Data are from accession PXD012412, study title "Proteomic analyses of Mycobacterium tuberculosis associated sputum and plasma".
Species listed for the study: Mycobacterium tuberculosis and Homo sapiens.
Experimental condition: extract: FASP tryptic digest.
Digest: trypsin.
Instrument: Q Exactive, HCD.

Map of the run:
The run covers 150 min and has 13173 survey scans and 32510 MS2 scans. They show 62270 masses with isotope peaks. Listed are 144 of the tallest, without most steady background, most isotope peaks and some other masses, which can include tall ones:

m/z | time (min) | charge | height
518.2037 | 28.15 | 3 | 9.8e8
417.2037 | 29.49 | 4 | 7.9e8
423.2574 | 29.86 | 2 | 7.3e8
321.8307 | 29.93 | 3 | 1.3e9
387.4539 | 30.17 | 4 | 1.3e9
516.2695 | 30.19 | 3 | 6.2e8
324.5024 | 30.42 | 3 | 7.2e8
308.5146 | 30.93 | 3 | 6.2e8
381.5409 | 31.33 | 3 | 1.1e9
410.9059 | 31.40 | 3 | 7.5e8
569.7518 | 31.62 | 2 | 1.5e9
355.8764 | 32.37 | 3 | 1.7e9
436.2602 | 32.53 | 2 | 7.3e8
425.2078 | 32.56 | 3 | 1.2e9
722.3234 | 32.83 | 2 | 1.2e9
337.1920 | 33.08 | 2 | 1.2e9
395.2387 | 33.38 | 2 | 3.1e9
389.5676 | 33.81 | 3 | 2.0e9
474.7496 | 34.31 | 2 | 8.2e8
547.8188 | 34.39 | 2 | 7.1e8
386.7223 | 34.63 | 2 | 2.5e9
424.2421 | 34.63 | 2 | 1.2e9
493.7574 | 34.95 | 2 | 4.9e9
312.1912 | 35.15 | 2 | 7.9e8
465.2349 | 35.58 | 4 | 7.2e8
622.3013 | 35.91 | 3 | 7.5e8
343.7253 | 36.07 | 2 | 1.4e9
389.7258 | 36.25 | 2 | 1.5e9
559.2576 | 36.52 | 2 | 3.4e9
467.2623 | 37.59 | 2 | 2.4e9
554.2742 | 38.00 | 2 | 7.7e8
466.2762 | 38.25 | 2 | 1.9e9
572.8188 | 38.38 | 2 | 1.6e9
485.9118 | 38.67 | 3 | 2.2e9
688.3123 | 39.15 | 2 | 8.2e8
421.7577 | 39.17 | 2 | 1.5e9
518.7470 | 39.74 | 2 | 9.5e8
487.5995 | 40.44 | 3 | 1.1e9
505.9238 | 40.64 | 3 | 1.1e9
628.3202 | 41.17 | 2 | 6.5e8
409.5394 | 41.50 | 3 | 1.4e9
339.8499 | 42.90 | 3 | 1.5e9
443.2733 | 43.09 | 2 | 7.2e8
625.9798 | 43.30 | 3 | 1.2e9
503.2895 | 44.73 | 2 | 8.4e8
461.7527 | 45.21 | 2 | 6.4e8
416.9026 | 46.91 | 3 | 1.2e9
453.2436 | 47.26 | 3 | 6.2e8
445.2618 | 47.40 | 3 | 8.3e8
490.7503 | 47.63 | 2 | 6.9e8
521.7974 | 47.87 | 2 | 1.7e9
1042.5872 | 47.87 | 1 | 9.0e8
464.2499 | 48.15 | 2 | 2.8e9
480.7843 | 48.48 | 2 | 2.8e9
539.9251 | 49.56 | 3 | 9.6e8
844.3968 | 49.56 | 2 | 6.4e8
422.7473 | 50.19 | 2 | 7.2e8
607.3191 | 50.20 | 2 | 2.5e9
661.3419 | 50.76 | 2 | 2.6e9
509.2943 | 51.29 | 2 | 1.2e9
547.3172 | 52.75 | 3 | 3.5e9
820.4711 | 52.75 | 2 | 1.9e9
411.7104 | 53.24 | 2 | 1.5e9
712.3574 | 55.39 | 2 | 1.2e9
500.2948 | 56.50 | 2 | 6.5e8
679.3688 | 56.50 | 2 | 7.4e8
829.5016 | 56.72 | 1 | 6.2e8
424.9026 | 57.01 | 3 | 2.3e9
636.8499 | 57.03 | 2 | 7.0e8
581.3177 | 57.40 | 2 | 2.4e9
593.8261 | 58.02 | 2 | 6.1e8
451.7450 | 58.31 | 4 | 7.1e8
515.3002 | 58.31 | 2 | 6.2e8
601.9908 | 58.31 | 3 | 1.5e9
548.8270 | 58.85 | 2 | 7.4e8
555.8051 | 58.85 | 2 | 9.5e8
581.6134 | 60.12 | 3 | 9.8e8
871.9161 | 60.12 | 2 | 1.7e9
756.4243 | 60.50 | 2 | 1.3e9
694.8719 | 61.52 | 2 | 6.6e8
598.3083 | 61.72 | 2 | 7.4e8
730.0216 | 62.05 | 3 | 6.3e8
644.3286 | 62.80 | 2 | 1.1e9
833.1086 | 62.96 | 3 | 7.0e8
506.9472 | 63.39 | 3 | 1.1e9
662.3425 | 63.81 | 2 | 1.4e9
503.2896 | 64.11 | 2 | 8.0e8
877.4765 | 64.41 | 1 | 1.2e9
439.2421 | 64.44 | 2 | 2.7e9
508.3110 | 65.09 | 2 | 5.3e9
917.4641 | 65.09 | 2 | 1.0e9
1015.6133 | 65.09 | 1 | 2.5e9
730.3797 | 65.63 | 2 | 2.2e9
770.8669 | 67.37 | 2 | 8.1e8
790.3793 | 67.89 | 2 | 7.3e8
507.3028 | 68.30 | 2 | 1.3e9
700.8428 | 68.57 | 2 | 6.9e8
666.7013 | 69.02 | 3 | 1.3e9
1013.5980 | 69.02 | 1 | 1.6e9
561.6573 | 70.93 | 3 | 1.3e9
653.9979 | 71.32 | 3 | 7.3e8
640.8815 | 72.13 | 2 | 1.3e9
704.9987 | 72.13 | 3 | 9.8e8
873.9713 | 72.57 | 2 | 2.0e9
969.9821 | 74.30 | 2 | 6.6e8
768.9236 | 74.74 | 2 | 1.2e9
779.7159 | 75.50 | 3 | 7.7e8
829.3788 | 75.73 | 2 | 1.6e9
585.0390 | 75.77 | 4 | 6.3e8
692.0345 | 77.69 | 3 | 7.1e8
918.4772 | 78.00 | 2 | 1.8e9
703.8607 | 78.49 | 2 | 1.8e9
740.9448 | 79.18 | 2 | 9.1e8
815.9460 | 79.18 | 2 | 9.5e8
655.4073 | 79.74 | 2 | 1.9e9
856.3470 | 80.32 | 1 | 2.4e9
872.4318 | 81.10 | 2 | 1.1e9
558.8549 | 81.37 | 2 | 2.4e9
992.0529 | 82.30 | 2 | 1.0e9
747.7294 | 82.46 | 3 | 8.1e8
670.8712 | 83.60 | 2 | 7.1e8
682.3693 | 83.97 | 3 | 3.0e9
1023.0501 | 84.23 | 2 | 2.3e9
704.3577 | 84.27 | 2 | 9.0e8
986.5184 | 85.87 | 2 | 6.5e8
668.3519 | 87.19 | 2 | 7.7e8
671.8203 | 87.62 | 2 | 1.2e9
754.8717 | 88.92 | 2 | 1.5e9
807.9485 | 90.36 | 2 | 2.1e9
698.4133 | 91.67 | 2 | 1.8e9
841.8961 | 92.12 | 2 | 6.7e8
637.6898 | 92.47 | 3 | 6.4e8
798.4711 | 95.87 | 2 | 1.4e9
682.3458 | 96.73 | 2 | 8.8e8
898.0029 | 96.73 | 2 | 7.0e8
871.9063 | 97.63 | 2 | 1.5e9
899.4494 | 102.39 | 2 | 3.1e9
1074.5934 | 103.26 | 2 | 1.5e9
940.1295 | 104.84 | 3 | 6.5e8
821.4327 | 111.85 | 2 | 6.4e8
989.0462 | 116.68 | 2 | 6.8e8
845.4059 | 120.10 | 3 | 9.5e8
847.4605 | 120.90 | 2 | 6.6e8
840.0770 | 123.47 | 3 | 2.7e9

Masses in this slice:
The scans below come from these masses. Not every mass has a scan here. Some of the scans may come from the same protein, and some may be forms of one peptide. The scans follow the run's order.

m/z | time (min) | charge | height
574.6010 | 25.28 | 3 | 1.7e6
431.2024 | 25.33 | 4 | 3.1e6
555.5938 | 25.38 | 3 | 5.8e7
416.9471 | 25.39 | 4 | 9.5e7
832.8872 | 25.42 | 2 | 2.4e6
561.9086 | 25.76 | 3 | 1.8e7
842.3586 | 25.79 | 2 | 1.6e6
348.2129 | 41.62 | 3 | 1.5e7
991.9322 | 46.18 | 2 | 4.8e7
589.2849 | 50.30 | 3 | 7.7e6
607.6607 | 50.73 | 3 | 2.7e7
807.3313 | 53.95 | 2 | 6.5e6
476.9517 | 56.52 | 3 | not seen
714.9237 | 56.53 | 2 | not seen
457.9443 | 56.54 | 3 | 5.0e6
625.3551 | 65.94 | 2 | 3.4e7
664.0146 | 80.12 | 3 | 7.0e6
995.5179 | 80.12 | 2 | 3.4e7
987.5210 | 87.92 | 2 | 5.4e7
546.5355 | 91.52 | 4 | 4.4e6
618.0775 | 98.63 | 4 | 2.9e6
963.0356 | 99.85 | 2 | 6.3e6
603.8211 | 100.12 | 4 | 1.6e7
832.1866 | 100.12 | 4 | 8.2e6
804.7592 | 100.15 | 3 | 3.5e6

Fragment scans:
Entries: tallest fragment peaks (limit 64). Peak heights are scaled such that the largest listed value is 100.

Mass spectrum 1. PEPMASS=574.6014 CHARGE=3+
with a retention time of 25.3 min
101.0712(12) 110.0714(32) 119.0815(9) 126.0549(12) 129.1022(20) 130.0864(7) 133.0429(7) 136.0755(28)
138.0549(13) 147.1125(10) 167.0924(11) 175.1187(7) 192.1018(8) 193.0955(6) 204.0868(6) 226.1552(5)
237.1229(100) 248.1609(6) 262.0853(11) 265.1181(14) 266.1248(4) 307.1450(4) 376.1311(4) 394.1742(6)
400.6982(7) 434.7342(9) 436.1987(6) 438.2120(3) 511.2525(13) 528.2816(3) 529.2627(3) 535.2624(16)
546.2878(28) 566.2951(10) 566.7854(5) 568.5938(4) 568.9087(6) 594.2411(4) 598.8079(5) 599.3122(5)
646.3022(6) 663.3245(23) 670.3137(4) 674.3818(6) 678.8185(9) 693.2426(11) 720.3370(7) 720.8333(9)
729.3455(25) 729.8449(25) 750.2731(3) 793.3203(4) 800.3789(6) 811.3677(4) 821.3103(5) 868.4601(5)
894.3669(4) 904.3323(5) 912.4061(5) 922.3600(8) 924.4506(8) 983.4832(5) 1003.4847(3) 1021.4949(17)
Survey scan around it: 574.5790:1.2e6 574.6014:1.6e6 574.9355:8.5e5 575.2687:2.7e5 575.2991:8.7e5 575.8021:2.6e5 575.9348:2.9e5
Assignment: TYTC[+57.0215]NVDH[+57.0215]KPSNTK, probable
From: Immunoglobulin heavy constant gamma 2 (IGHG2, P01859) (or a close relative)
Peaks accounted for:
ion	m/z
imm. H	110.0714
y1-18	129.1022
y1-17	130.0864
imm. C(cam)	133.0429
imm. Y	136.0755
y1	147.1125
internal-KP	226.1552
a2	237.1229
y2	248.1609
internal-TC[+57.0215]	262.0853
b2	265.1181
internal-TC[+57.0215]N	376.1311
y7^2	434.7342
internal-DH[+57.0215]K	438.2120
y5-18	528.2816
y5-17	529.2627
internal-DH[+57.0215]KP	535.2624
y5	546.2878
prec-18^3	568.5938
y10^2	598.8079
y10^2 13C	599.3122
y6	674.3818
y11^2	678.8185
y12-18^2	720.3370
y12-17^2	720.8333
y12^2	729.3455
y12^2 13C	729.8449
y7	868.4601
y8	983.4832

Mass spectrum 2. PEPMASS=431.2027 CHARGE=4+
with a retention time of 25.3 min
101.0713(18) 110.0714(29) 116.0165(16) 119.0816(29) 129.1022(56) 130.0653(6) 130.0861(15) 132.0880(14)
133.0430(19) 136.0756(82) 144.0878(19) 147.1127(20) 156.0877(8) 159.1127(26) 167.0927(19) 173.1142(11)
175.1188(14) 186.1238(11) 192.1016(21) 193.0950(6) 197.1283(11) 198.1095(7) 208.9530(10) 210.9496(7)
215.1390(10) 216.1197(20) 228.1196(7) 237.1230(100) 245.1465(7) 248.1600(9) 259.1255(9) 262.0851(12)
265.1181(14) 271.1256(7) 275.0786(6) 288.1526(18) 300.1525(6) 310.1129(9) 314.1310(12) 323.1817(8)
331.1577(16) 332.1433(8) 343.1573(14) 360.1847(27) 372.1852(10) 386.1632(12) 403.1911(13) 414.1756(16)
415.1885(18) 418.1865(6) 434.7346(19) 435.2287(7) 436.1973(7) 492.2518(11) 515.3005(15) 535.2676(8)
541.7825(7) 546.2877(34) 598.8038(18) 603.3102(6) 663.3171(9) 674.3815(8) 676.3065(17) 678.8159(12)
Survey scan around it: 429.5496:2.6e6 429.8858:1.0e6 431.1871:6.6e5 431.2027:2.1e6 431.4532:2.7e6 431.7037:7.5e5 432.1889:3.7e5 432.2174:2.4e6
The same neutral mass as scan 1, at another charge and at about the same time. Shared peaks include that scan's b2, y1, y2, y5, y6, y7^2, y10^2 and y11^2.
Assignment: TYTC[+57.0215]NVDH[+57.0215]KPSNTK, favoured
From: Immunoglobulin heavy constant gamma 2 (IGHG2, P01859) (or a close relative), if the peptide is right
Peaks accounted for:
ion	m/z
imm. H	110.0714
y1-18	129.1022
y1-17	130.0861
imm. C(cam)	133.0430
imm. Y	136.0756
y1	147.1127
a2	237.1230
y2	248.1600
b2	265.1181
y7^2	434.7346
y8^2	492.2518
y9^2	541.7825
y5	546.2877
y10^2	598.8038
y6	674.3815
y11^2	678.8159

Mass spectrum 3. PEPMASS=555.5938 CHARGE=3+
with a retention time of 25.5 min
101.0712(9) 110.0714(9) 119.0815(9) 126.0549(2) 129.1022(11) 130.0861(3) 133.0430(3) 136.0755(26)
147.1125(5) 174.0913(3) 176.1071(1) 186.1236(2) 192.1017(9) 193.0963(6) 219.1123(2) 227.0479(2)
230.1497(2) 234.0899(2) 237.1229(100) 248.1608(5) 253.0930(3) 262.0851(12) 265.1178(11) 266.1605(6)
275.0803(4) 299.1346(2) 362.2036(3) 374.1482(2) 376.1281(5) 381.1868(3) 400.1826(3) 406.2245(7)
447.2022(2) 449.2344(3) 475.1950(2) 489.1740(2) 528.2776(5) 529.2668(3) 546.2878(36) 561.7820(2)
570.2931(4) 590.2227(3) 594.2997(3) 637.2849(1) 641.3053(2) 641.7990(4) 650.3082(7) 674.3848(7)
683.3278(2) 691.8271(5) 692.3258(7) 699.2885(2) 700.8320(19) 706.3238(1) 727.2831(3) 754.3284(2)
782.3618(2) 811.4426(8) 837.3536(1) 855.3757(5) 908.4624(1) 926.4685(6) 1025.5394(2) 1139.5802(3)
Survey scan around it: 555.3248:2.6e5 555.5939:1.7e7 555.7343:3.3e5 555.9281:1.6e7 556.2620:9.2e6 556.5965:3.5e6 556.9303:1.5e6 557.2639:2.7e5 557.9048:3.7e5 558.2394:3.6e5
Compared with scan 1, this peptide measures about 57.02 Da lighter. Shared peaks include that scan's b2, y1, y2, y5 and y6. Moved by the same mass, divided by the ion's charge: scan 1's y7 to 811.4426, y7^2 to 406.2245, y8 to 926.4685, y10^2 to 570.2931, y11^2 to 650.3082.
Assignment: TYTC[+57.0215]NVDHKPSNTK, secure
From: Immunoglobulin heavy constant gamma 2 (IGHG2, P01859) (or a close relative)
Peaks accounted for:
ion	m/z
imm. H	110.0714
y1-18	129.1022
y1-17	130.0861
imm. C(cam)	133.0430
imm. Y	136.0755
y1	147.1125
y2-18	230.1497
internal-TC[+57.0215]-28	234.0899
a2	237.1229
y2	248.1608
internal-DH	253.0930
internal-TC[+57.0215]	262.0851
b2	265.1178
internal-HK	266.1605
internal-C[+57.0215]N	275.0803
internal-PSN	299.1346
y3	362.2036
internal-C[+57.0215]NV	374.1482
internal-TC[+57.0215]N	376.1281
internal-DHK	381.1868
internal-PSNT	400.1826
y7^2	406.2245
y4	449.2344
internal-TC[+57.0215]NV	475.1950
internal-C[+57.0215]NVD	489.1740
y5-18	528.2776
y5-17	529.2668
y5	546.2878
y10-17^2	561.7820
y10^2	570.2931
y11-18^2	641.3053
y11-17^2	641.7990
y11^2	650.3082
y6	674.3848
y12-18^2	691.8271
y12-17^2	692.3258
y12^2	700.8320
y13^2	782.3618
y7	811.4426
y8-18	908.4624
y8	926.4685
y9	1025.5394
y10	1139.5802

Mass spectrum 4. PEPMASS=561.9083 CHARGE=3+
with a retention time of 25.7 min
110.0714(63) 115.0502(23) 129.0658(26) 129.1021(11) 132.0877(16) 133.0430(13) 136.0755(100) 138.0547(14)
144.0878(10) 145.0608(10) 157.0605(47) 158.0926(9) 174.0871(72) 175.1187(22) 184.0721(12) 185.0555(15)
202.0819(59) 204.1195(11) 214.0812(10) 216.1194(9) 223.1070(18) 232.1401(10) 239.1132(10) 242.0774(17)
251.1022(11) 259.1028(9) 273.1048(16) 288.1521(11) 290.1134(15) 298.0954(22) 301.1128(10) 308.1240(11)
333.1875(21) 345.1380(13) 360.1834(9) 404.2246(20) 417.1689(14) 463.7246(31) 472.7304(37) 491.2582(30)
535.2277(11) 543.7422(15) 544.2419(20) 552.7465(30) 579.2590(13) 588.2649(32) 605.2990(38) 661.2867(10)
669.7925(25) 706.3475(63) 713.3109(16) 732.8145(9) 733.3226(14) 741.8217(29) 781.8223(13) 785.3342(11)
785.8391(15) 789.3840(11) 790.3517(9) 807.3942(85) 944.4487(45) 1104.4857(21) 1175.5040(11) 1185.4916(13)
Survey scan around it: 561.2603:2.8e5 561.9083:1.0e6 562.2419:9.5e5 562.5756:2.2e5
Assignment: NSGSYAC[+57.0215]HTTNSATGR, secure
From: Cell adhesion molecule CEACAM8 (CEACAM8, P31997)
Peaks accounted for:
ion	m/z
imm. H	110.0714
imm. C(cam)	133.0430
imm. Y	136.0755
internal-SG	145.0608
y1-17	158.0926
a2	174.0871
y1	175.1187
b2-18	184.0721
b2-17	185.0555
b2	202.0819
internal-SY-28	223.1070
y2	232.1401
internal-HT	239.1132
b3-17	242.0774
internal-SY	251.1022
b3	259.1028
internal-GSY-18	290.1134
internal-C[+57.0215]H	298.0954
internal-GSY	308.1240
y3	333.1875
y4	404.2246
y9-18^2	463.7246
y9^2	472.7304
y5	491.2582
y10-18^2	543.7422
y10^2	552.7465
y11-18^2	579.2590
y11^2	588.2649
y6	605.2990
y12-17^2	661.2867
y12^2	669.7925
y7	706.3475
y13^2	713.3109
y14-18^2	732.8145
y14-18^2 13C	733.3226
y14^2	741.8217
y15^2	785.3342
y15^2 13C	785.8391
y8-18	789.3840
y8	807.3942
y9	944.4487
y10	1104.4857

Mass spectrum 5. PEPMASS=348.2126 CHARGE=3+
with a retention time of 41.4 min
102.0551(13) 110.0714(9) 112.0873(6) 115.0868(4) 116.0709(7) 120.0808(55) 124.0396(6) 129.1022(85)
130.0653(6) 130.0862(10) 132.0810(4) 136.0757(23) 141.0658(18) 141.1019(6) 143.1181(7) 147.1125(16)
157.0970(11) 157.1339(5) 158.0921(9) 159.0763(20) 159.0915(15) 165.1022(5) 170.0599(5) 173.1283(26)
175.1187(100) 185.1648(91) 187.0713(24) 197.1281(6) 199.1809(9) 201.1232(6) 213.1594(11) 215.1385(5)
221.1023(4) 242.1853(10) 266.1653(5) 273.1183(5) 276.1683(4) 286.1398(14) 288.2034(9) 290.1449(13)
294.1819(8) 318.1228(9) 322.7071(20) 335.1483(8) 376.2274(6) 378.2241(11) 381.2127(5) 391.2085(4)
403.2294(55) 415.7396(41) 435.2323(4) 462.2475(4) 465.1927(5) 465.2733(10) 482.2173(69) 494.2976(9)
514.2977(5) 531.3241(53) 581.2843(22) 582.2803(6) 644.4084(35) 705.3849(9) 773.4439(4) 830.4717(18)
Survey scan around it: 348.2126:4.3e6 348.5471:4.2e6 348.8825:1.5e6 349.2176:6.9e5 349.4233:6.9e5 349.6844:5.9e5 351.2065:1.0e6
Assignment: LVGELKLDR, secure
From: Bactericidal permeability-increasing protein (BPI, P17213)
Peaks accounted for:
ion	m/z
imm. E	102.0551
imm. R-17	112.0873
internal-VG-28	129.1022
internal-VG	157.0970
y1-17	158.0921
internal-GE-28	159.0763
y1	175.1187
a2	185.1648
internal-GE	187.0713
b2	213.1594
a3	242.1853
y4^2	266.1653
y2-17	273.1183
internal-VGE	286.1398
y2	290.1449
y5^2	322.7071
y6-18^2	378.2241
b4-18	381.2127
y3	403.2294
y7^2	415.7396
y8^2	465.2733
b5-18	494.2976
y4-17	514.2977
y4	531.3241
y5	644.4084
y6	773.4439
y7	830.4717

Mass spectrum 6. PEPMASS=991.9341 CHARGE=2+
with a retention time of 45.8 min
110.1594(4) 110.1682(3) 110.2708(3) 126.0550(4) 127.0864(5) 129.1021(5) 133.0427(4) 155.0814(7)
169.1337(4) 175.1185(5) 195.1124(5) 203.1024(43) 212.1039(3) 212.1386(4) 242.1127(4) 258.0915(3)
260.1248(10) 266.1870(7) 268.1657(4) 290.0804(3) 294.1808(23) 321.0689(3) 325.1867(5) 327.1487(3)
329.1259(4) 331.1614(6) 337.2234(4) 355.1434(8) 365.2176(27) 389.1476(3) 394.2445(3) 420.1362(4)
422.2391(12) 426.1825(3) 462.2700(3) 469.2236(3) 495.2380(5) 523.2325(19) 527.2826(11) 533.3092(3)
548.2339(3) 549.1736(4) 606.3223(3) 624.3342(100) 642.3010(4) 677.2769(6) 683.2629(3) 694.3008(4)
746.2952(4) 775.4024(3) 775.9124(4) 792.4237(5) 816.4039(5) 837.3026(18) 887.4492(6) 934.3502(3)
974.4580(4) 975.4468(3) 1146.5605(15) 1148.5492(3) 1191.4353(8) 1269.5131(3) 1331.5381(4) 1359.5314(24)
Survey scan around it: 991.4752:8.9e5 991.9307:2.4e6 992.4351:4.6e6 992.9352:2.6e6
Assignment: KC[+57.0215]C[+57.0215]VEC[+57.0215]PPC[+57.0215]PAPPVAGPS, secure
From: Immunoglobulin heavy constant gamma 2 (IGHG2, P01859)
Peaks accounted for:
ion	m/z
internal-GP-28	127.0864
imm. C(cam)	133.0427
internal-GP	155.0814
internal-PP	195.1124
y2	203.1024
y3-18	242.1127
internal-C[+57.0215]P	258.0915
y3	260.1248
internal-PVA	268.1657
internal-EC[+57.0215]	290.0804
internal-PPV	294.1808
internal-C[+57.0215]C[+57.0215]	321.0689
internal-PVAG	325.1867
internal-C[+57.0215]PA	329.1259
y4	331.1614
internal-C[+57.0215]PP	355.1434
internal-APPV	365.2176
internal-C[+57.0215]VE	389.1476
internal-C[+57.0215]C[+57.0215]V	420.1362
internal-PPVAG	422.2391
internal-PC[+57.0215]PA	426.1825
internal-PAPPV	462.2700
internal-PPC[+57.0215]PA	523.2325
y6	527.2826
internal-PAPPVA	533.3092
b4	548.2339
y7-18	606.3223
y7	624.3342
b5	677.2769
y9	792.4237
b6	837.3026
b7	934.3502
y12	1146.5605
b9	1191.4353
a11	1331.5381
b11	1359.5314

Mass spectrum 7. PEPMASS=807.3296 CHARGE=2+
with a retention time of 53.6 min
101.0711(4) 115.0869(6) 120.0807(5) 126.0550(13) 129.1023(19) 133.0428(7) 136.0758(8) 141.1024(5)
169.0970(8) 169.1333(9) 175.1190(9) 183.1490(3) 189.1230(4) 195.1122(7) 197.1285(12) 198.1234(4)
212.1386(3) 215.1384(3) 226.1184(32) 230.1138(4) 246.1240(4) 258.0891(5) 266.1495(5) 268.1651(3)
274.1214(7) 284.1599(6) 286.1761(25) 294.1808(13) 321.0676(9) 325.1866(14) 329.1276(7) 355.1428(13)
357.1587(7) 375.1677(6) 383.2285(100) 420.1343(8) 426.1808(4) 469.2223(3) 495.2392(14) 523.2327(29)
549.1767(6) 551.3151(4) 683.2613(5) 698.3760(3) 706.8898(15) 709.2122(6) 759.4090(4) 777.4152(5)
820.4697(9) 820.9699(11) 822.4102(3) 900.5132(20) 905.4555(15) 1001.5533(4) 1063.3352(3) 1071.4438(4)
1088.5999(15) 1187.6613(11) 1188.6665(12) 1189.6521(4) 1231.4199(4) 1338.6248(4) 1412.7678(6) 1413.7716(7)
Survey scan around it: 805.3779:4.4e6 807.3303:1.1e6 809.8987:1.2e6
Assignment: C[+57.0215]C[+57.0215]VEC[+57.0215]PPC[+57.0215]PAPPVA, secure
From: Immunoglobulin heavy constant gamma 2 (IGHG2, P01859)
Peaks accounted for:
ion	m/z
a1	133.0428
y2	189.1230
internal-PAP	266.1495
y3-18	268.1651
y3	286.1761
internal-PPV	294.1808
b2	321.0676
internal-C[+57.0215]PA	329.1276
internal-C[+57.0215]PP	355.1428
y4	383.2285
b3	420.1343
internal-PC[+57.0215]PA	426.1808
internal-PPC[+57.0215]PA	523.2327
b4	549.1767
y6	551.3151
b5	709.2122
y9	905.4555
b8	1063.3352
b10	1231.4199

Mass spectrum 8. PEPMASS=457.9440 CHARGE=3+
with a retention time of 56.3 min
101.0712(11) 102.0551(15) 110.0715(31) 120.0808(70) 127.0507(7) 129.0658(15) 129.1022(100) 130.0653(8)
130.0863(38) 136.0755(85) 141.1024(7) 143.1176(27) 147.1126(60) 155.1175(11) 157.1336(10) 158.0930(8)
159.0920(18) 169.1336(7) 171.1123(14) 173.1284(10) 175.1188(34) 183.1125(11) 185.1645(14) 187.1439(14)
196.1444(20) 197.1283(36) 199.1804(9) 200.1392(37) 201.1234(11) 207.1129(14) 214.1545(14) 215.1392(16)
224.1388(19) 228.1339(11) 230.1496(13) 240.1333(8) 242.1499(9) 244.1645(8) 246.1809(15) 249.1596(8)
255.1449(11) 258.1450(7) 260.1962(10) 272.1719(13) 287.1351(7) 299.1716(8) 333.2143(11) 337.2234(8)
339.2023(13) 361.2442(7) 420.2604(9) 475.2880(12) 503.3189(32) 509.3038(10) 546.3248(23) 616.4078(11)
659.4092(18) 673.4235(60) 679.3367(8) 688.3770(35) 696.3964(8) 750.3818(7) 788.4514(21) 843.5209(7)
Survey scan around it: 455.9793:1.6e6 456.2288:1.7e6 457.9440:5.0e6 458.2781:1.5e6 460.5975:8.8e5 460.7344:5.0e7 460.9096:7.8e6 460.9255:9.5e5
Assignment: QLLTKELANTIK, secure
From: Protein S100-A12 (S100A12, P80511)
Peaks accounted for:
ion	m/z
a1	101.0712
imm. E	102.0551
y1-18	129.1022
y1-17	130.0863
y1	147.1126
a2	214.1545
b2-18	224.1388
b2	242.1499
y2	260.1962
internal-ANT	287.1351
internal-LAN	299.1716
b3-18	337.2234
y3	361.2442
y4	475.2880
y9^2	509.3038
y5	546.3248
y6	659.4092
b6-17	696.3964
y7	788.4514

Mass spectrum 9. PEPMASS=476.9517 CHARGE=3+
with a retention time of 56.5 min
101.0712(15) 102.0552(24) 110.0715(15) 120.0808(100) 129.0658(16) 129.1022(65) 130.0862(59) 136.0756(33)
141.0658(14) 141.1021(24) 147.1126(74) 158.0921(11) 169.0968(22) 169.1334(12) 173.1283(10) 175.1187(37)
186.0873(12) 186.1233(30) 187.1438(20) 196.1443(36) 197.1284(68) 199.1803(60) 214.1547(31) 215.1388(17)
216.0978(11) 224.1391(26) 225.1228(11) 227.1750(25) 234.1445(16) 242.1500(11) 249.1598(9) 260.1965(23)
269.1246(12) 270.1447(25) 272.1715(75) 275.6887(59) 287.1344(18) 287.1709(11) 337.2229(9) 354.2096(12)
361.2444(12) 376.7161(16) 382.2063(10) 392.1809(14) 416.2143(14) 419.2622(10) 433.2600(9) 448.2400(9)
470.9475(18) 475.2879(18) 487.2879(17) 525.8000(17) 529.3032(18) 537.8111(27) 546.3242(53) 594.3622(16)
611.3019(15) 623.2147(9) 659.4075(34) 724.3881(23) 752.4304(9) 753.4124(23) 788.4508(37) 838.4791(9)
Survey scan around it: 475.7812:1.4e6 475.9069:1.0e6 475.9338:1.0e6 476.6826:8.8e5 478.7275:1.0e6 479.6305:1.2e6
Relative to scan 8, this peptide measures about 57.02 Da heavier. Shared peaks include scan 8's b2, y1, y2, y3, y4, y5, y6 and y7. Moved by the same mass, divided by the ion's charge: scan 8's y9^2 to 537.8111.
Assignment: QLLTK[+57.0215]ELANTIK, probable
From: Protein S100-A12 (S100A12, P80511)
Peaks accounted for:
ion	m/z
a1	101.0712
imm. E	102.0552
y1-18	129.1022
y1-17	130.0862
y1	147.1126
a2	214.1547
b2-18	224.1391
b2-17	225.1228
b2	242.1500
y2	260.1965
internal-ANT-18	269.1246
internal-ANT	287.1344
b3-18	337.2229
y3	361.2444
b6-18^2	376.7161
internal-TK[+57.0215]E	416.2143
b7-18^2	433.2600
prec-18^3	470.9475
y4	475.2879
y8^2	487.2879
b9-18^2	525.8000
y5-17	529.3032
y9^2	537.8111
y5	546.3242
y6	659.4075
b6-18	752.4304
b6-17	753.4124
y7	788.4508

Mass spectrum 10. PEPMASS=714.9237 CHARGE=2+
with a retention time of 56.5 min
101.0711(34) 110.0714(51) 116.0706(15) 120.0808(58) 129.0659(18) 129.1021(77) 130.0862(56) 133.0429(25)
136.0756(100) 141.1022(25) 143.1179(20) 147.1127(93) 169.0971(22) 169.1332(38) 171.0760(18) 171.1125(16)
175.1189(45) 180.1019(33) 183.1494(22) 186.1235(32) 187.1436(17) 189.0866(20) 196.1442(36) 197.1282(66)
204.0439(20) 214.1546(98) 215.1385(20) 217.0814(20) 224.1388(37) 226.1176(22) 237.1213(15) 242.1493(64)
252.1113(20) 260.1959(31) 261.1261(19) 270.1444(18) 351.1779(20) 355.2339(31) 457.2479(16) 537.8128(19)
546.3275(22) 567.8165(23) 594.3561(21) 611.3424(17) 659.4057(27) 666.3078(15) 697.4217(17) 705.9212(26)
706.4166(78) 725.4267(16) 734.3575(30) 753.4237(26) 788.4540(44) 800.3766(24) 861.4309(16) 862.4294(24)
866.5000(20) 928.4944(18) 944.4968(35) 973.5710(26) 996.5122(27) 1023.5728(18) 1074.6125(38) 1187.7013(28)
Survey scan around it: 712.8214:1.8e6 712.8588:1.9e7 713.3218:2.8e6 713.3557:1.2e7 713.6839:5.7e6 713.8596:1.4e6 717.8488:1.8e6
The same neutral mass as scan 9, in a different charge state and at about the same time. Recurring here: that scan's b2, y1, y2, y5, y6, y7 and y9^2.
Assignment: QLLTK[+57.0215]ELANTIK, favoured
From: Protein S100-A12 (S100A12, P80511), if the peptide is right
Peaks accounted for:
ion	m/z
a1	101.0711
y1-18	129.1021
y1-17	130.0862
y1	147.1127
internal-LT-28	187.1436
internal-LT-18	197.1282
a2	214.1546
internal-LT	215.1385
b2-18	224.1388
b2	242.1493
y2	260.1959
b3	355.2339
y9^2	537.8128
y5	546.3275
y10^2	594.3561
y6	659.4057
prec-18^2	705.9212
prec-17^2	706.4166
b6-17	753.4237
y7	788.4540
b7-17	866.5000
y8	973.5710
y9	1074.6125
y10	1187.7013

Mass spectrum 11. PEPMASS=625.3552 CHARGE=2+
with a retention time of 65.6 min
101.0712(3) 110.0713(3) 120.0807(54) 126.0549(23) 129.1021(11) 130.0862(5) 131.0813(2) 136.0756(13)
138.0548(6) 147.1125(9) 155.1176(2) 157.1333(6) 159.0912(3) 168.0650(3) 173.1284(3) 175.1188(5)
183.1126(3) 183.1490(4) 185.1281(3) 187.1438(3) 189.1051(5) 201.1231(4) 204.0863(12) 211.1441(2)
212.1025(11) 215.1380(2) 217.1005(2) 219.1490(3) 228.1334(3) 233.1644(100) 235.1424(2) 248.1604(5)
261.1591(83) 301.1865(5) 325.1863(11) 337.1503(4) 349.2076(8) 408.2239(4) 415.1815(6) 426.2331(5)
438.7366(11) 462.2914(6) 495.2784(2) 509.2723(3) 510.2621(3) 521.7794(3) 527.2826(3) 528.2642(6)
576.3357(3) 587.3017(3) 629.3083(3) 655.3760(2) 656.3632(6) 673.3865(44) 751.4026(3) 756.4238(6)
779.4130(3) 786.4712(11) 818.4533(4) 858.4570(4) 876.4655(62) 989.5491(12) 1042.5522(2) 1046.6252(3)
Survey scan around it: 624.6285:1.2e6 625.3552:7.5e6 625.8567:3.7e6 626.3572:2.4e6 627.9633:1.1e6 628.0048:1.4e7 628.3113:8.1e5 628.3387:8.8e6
Assignment: LFIPN[+203.0794]ITTK, probable
From: Cell adhesion molecule CEACAM8 (CEACAM8, P31997)
Peaks accounted for:
ion	m/z
imm. F	120.0807
y1-18	129.1021
y1-17	130.0862
y1	147.1125
internal-IP-28	183.1490
internal-IT-28	187.1438
internal-IP	211.1441
internal-IT	215.1380
a2	233.1644
y2	248.1604
b2	261.1591
y3	349.2076
internal-PN[+203.0794]	415.1815
y6^2	438.7366
y4	462.2914
y7^2	495.2784
internal-IPN[+203.0794]	528.2642
internal-PN[+203.0794]IT	629.3083
y5	779.4130
y6-18	858.4570
y6	876.4655
y7	989.5491

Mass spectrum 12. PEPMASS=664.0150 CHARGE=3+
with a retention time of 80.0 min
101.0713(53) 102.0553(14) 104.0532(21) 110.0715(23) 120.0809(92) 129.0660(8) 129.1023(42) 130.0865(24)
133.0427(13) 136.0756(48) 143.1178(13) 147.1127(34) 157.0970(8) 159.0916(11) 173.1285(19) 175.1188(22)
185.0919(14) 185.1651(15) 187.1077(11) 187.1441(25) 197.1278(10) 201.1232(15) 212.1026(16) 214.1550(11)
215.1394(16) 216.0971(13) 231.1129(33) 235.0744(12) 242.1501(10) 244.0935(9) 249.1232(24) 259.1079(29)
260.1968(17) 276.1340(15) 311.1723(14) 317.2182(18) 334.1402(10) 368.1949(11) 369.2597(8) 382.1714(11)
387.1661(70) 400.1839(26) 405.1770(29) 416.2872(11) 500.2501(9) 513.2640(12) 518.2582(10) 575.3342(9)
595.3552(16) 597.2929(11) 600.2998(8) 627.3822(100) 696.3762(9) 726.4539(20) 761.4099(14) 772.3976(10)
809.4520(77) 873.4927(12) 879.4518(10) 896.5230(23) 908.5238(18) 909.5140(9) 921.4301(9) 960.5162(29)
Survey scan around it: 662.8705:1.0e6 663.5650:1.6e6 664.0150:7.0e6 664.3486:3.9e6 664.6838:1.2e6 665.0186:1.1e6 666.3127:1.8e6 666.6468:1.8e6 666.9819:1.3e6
Assignment: EFQLPSSQISM[+15.9949]VPNVGLK, secure
From: Bactericidal permeability-increasing protein (BPI, P17213)
Peaks accounted for:
ion	m/z
imm. Q	101.0713
a1	102.0553
imm. M	104.0532
imm. F	120.0809
y1-18	129.1023
y1-17	130.0865
y1	147.1127
internal-VG	157.0970
internal-IS-28	173.1285
internal-PS	185.0919
internal-VP	197.1278
internal-IS	201.1232
internal-PN	212.1026
internal-QL-28	214.1550
internal-SQ	216.0971
internal-SM[+15.9949]	235.0744
internal-QL	242.1501
a2	249.1232
b2-18	259.1079
y2	260.1968
internal-FQ	276.1340
internal-VPN	311.1723
y3	317.2182
internal-SM[+15.9949]V	334.1402
internal-PNVG	368.1949
b3-18	387.1661
internal-PSSQ	400.1839
b3	405.1770
y4	416.2872
b4-18	500.2501
internal-PSSQI	513.2640
b4	518.2582
internal-PSSQIS	600.2998
y6	627.3822
y7	726.4539
y8	873.4927
y9-64	896.5230
y9	960.5162

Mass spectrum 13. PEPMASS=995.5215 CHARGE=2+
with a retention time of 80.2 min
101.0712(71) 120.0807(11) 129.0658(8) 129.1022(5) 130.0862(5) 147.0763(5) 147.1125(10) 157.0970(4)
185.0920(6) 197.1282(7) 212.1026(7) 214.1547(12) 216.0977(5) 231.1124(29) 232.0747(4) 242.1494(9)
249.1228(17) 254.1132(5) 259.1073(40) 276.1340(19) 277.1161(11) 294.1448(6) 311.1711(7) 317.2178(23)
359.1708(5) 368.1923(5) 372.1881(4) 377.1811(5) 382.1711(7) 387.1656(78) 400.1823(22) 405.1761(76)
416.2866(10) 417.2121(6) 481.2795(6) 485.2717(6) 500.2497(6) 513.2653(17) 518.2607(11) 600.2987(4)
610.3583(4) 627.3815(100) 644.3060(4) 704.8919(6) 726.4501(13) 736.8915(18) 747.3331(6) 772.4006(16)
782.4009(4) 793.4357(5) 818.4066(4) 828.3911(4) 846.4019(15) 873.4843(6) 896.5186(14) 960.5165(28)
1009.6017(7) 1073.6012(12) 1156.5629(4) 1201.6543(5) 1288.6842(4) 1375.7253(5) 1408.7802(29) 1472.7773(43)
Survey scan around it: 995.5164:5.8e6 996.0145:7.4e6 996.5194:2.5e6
Same neutral mass as scan 12, in a different charge state and at about the same time. Recurring here: that scan's b4, y1, y3, y4, y6, y7, y8 and y9.
Assignment: EFQLPSSQISM[+15.9949]VPNVGLK, secure
From: Bactericidal permeability-increasing protein (BPI, P17213)
Peaks accounted for:
ion	m/z
imm. Q	101.0712
imm. F	120.0807
y1-18	129.1022
y1-17	130.0862
y1	147.1125
internal-VG	157.0970
internal-PS	185.0920
internal-VP	197.1282
internal-PN	212.1026
internal-QL-28	214.1547
internal-SQ	216.0977
internal-QL	242.1494
a2	249.1228
b2-18	259.1073
internal-FQ	276.1340
b2	277.1161
internal-VPN	311.1711
y3	317.2178
internal-PNVG	368.1923
a3	377.1811
b3-18	387.1656
internal-PSSQ	400.1823
b3	405.1761
y4	416.2866
internal-PNVGL	481.2795
b4-18	500.2497
internal-PSSQI	513.2653
b4	518.2607
internal-PSSQIS	600.2987
y6-17	610.3583
y6	627.3815
y14-64^2	704.8919
y7	726.4501
y14^2	736.8915
y15^2	793.4357
y8	873.4843
y9-64	896.5186
y9	960.5165
y10-64	1009.6017
y10	1073.6012
y11	1201.6543
y12	1288.6842
y13	1375.7253
y14-64	1408.7802
y14	1472.7773

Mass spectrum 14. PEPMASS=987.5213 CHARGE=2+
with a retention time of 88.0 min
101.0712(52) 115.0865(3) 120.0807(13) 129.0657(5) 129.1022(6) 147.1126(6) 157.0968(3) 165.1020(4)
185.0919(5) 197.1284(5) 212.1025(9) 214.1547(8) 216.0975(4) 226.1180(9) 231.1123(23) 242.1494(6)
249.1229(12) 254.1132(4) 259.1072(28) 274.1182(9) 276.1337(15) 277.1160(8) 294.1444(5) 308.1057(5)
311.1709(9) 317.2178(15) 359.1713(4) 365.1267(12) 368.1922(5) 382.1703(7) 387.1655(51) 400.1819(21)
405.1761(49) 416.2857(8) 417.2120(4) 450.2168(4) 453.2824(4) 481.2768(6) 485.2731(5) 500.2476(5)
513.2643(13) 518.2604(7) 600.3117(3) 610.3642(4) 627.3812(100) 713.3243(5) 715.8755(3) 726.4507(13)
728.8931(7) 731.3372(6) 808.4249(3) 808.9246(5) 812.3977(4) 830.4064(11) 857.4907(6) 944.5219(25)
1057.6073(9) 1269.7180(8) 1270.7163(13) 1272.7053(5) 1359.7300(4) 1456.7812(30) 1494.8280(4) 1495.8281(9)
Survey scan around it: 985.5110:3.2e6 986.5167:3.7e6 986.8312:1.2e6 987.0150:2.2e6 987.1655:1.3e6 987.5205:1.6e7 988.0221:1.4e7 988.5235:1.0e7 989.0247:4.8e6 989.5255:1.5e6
Against scan 12, the neutral mass is about 16.00 Da lighter. Shared peaks include that scan's b3, b4, y1, y3, y4, y6 and y7. Shifted by that mass: scan 12's y8 to 857.4907, y9 to 944.5219.
Assignment: EFQLPSSQISMVPNVGLK, secure
From: Bactericidal permeability-increasing protein (BPI, P17213)
Peaks accounted for:
ion	m/z
imm. Q	101.0712
imm. F	120.0807
y1-18	129.1022
y1	147.1126
internal-VG	157.0968
internal-PS	185.0919
internal-VP	197.1284
internal-PN	212.1025
internal-QL-28	214.1547
internal-SQ	216.0975
internal-QL	242.1494
a2	249.1229
b2-18	259.1072
internal-FQ	276.1337
b2	277.1160
internal-VPN	311.1709
y3	317.2178
internal-PNVG	368.1922
b3-18	387.1655
internal-PSSQ	400.1819
b3	405.1761
y4	416.2857
internal-PNVGL	481.2768
b4-18	500.2476
internal-PSSQI	513.2643
b4	518.2604
y6	627.3812
y7	726.4507
y14^2	728.8931
y8	857.4907
y9	944.5219
y10	1057.6073
y12	1272.7053
y13	1359.7300
y14	1456.7812

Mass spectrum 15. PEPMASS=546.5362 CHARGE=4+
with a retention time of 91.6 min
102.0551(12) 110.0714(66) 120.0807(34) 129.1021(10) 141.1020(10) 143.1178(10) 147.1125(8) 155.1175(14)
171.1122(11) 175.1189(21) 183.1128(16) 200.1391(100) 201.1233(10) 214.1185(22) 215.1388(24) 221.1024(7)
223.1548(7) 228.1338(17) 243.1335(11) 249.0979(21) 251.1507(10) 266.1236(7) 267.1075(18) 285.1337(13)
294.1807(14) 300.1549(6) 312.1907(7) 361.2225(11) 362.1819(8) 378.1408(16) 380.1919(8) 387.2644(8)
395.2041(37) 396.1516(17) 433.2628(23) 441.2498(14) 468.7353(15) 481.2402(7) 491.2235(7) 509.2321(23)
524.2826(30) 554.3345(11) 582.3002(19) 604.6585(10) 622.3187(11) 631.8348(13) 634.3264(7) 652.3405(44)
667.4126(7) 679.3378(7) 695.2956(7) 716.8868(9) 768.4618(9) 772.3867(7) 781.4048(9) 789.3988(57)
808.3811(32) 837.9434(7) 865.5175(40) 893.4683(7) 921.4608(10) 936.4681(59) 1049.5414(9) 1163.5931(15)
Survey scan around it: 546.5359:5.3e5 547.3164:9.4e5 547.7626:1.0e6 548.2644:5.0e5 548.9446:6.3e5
Assignment: LEEHLEGIVNIFHQYSVR, secure
From: Protein S100-A12 (S100A12, P80511)
Peaks accounted for:
ion	m/z
imm. E	102.0551
imm. H	110.0714
imm. F	120.0807
internal-GI-28	143.1178
internal-GI	171.1122
y1	175.1189
internal-NI-28	200.1391
internal-VN	214.1185
a2	215.1388
internal-HL-28	223.1548
internal-NI	228.1338
b2	243.1335
internal-EH-18	249.0979
internal-HL	251.1507
internal-HQ	266.1236
internal-EH	267.1075
internal-FH	285.1337
internal-LEG	300.1549
y3	361.2225
internal-EHL-18	362.1819
internal-EEH-18	378.1408
internal-EHL	380.1919
y6^2	395.2041
internal-EEH	396.1516
y7^2	468.7353
a4	481.2402
b4-18	491.2235
b4	509.2321
y4	524.2826
y9^2	582.3002
y15^3	604.6585
b5	622.3187
y10^2	631.8348
y5-18	634.3264
y5	652.3405
y12^2	716.8868
y13^2	781.4048
y6	789.3988
b7	808.3811
y14^2	837.9434
a8	893.4683
b8	921.4608
y7	936.4681
y8	1049.5414
y9	1163.5931

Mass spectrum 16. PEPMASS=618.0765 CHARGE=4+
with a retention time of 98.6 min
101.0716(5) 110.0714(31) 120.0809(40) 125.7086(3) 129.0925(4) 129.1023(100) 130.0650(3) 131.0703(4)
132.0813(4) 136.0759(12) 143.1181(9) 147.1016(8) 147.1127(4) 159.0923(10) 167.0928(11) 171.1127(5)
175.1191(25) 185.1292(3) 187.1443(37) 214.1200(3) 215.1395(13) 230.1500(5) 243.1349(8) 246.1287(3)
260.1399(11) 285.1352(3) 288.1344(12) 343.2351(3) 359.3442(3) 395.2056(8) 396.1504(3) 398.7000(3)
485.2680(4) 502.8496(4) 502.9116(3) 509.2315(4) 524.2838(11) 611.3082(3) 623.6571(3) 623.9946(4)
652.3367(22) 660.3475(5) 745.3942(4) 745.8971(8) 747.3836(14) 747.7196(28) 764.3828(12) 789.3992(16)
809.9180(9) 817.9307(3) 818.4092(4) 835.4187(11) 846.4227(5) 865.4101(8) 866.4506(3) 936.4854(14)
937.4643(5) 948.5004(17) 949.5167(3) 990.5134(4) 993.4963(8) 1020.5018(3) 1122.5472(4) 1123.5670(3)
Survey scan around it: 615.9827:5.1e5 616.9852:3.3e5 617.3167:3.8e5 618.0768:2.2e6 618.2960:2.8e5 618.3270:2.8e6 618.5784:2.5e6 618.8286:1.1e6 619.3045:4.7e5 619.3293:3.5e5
Assignment: TKLEEHLEGIVNIFH[+57.0215]QYSVR, uncertain
From: Protein S100-A12 (S100A12, P80511), if the peptide is right
Peaks accounted for:
ion	m/z
imm. Q	101.0716
imm. H	110.0714
imm. F	120.0809
imm. Y	136.0759
y1	175.1191
b2	230.1500
b3	343.2351
internal-EEH	396.1504
y4	524.2838
y15^3	623.6571
y15^3 13C	623.9946
y5	652.3367
y10^2	660.3475
y12^2	745.3942
y18^3	747.3836
y18^3 13C	747.7196
y13^2	809.9180
y6	846.4227
y14^2	866.4506
y16-18^2	990.5134
y7	993.4963
b9-17	1020.5018

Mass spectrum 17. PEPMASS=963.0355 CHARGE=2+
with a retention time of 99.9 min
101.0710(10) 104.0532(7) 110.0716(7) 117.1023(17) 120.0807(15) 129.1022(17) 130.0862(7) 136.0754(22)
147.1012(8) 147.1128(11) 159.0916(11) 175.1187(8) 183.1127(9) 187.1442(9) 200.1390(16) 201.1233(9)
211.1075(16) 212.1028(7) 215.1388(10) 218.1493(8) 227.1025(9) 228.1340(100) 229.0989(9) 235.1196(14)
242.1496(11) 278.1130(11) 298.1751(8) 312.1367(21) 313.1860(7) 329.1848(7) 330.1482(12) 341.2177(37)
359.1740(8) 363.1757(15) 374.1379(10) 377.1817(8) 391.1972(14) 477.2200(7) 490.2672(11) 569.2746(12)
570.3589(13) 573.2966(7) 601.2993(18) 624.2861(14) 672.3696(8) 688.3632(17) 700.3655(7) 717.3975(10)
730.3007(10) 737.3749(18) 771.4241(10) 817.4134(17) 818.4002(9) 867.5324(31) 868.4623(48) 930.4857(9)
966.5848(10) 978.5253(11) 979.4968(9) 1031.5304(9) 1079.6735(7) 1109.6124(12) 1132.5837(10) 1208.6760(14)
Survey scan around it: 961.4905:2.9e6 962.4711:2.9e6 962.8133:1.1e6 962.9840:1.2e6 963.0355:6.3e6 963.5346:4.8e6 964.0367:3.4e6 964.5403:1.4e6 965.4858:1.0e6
Assignment: VQLYNVVLQPHQNFLL, probable
From: Bactericidal permeability-increasing protein (BPI, P17213)
Peaks accounted for:
ion	m/z
imm. Q	101.0710
imm. H	110.0716
imm. F	120.0807
imm. Y	136.0754
a2	200.1390
b2-17	211.1075
b2	228.1340
internal-NVV	313.1860
b3	341.2177
internal-QPH	363.1757
internal-YNV	377.1817
internal-LYN	391.1972
internal-PHQN	477.2200
internal-LYNV	490.2672
b5-17	601.2993
internal-PHQNF	624.2861
b6-17	700.3655
b6	717.3975
internal-PHQNFL	737.3749
y6	771.4241
y7	868.4623
y8-17	979.4968
y9	1109.6124
y10	1208.6760

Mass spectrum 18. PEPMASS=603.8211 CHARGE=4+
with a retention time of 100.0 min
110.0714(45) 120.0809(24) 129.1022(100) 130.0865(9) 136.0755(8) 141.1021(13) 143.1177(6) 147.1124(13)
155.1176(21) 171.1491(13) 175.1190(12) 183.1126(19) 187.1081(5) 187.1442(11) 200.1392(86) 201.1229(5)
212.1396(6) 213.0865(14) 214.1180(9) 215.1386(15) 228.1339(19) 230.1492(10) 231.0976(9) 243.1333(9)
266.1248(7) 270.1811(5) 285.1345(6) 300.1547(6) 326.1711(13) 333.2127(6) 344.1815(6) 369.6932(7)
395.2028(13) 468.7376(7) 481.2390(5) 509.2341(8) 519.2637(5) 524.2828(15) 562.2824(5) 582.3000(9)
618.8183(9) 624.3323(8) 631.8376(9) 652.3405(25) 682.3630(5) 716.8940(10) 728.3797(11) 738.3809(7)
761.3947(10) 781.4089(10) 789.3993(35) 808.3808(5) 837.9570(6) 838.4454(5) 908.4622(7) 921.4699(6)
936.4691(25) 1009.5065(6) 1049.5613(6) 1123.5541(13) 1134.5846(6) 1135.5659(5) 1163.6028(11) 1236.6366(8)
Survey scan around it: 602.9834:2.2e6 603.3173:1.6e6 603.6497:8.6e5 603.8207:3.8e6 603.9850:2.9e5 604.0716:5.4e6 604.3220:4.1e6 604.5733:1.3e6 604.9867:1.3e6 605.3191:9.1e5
Against scan 15, this peptide measures about 229.14 Da heavier. Shared peaks include that scan's y7^2, y8, y9, y9^2, y10^2, y12^2, y13^2 and y14^2. Moved by the same mass: that scan's b4 to 738.3809 (b6 here).
Assignment: TKLEEHLEGIVNIFHQYSVR, secure
From: Protein S100-A12 (S100A12, P80511)
Peaks accounted for:
ion	m/z
imm. H	110.0714
imm. F	120.0809
imm. Y	136.0755
y1	175.1190
b2-18	212.1396
b2	230.1492
internal-GIV	270.1811
internal-LEG	300.1547
b6^2	369.6932
y6^2	395.2028
y7^2	468.7376
internal-LEEH	509.2341
b9^2	519.2637
y4	524.2828
y9^2	582.3000
y10^2	631.8376
y5	652.3405
b12^2	682.3630
y12^2	716.8940
y18^3	728.3797
b6	738.3809
y13^2	781.4089
y6	789.3993
y14^2	837.9570
y7	936.4691
y8	1049.5613
y9	1163.6028

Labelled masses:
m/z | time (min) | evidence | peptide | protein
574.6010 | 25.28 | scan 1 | TYTC[+57.0215]NVDH[+57.0215]KPSNTK | IGHG2 (or a close relative)
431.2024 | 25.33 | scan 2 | TYTC[+57.0215]NVDH[+57.0215]KPSNTK (uncertain) | IGHG2 (or a close relative), if the peptide is right
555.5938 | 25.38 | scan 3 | TYTC[+57.0215]NVDHKPSNTK | IGHG2 (or a close relative)
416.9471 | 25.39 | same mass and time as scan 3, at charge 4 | TYTC[+57.0215]NVDHKPSNTK | IGHG2 (or a close relative)
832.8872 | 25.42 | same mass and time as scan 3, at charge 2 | TYTC[+57.0215]NVDHKPSNTK | IGHG2 (or a close relative)
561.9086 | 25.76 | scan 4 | NSGSYAC[+57.0215]HTTNSATGR | CEACAM8
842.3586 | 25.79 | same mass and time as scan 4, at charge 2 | NSGSYAC[+57.0215]HTTNSATGR | CEACAM8
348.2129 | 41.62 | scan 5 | LVGELKLDR | BPI
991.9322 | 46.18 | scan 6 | KC[+57.0215]C[+57.0215]VEC[+57.0215]PPC[+57.0215]PAPPVAGPS | IGHG2
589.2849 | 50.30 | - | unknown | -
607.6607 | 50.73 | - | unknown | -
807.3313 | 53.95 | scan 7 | C[+57.0215]C[+57.0215]VEC[+57.0215]PPC[+57.0215]PAPPVA | IGHG2
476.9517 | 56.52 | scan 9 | QLLTK[+57.0215]ELANTIK | S100A12
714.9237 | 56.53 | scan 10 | QLLTK[+57.0215]ELANTIK (uncertain) | S100A12, if the peptide is right
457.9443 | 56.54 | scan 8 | QLLTKELANTIK | S100A12
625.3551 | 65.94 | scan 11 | LFIPN[+203.0794]ITTK | CEACAM8
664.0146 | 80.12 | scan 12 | EFQLPSSQISM[+15.9949]VPNVGLK | BPI
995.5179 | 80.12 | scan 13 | EFQLPSSQISM[+15.9949]VPNVGLK | BPI
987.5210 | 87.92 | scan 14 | EFQLPSSQISMVPNVGLK | BPI
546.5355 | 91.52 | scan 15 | LEEHLEGIVNIFHQYSVR | S100A12
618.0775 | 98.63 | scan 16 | TKLEEHLEGIVNIFH[+57.0215]QYSVR (only a guess) | S100A12, if the peptide is right
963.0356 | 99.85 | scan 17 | VQLYNVVLQPHQNFLL | BPI
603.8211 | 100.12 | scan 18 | TKLEEHLEGIVNIFHQYSVR | S100A12
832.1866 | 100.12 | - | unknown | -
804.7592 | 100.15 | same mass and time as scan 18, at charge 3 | TKLEEHLEGIVNIFHQYSVR | S100A12

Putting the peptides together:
- Scans 1, 3, 6 and 7: 3 peptides of Immunoglobulin heavy constant gamma 2 (IGHG2, P01859). These scans cover residues 80-93 and 101-118 of its 395 residues. 1 of the peptides could also come from a close relative. Scan 2 may belong here too.
- Scans 4 and 11: 2 peptides of Cell adhesion molecule CEACAM8 (CEACAM8, P31997). These scans cover residues 284-308 of its 349 residues.
- Scans 5, 12, 13, 14 and 17: 3 peptides of Bactericidal permeability-increasing protein (BPI, P17213). These scans cover residues 91-108, 406-414 and 464-479 of its 487 residues.
- Scans 8, 9, 15 and 18: 3 peptides of Protein S100-A12 (S100A12, P80511). These scans cover residues 2-21 and 35-46 of its 92 residues. Scans 10 and 16 may belong here too.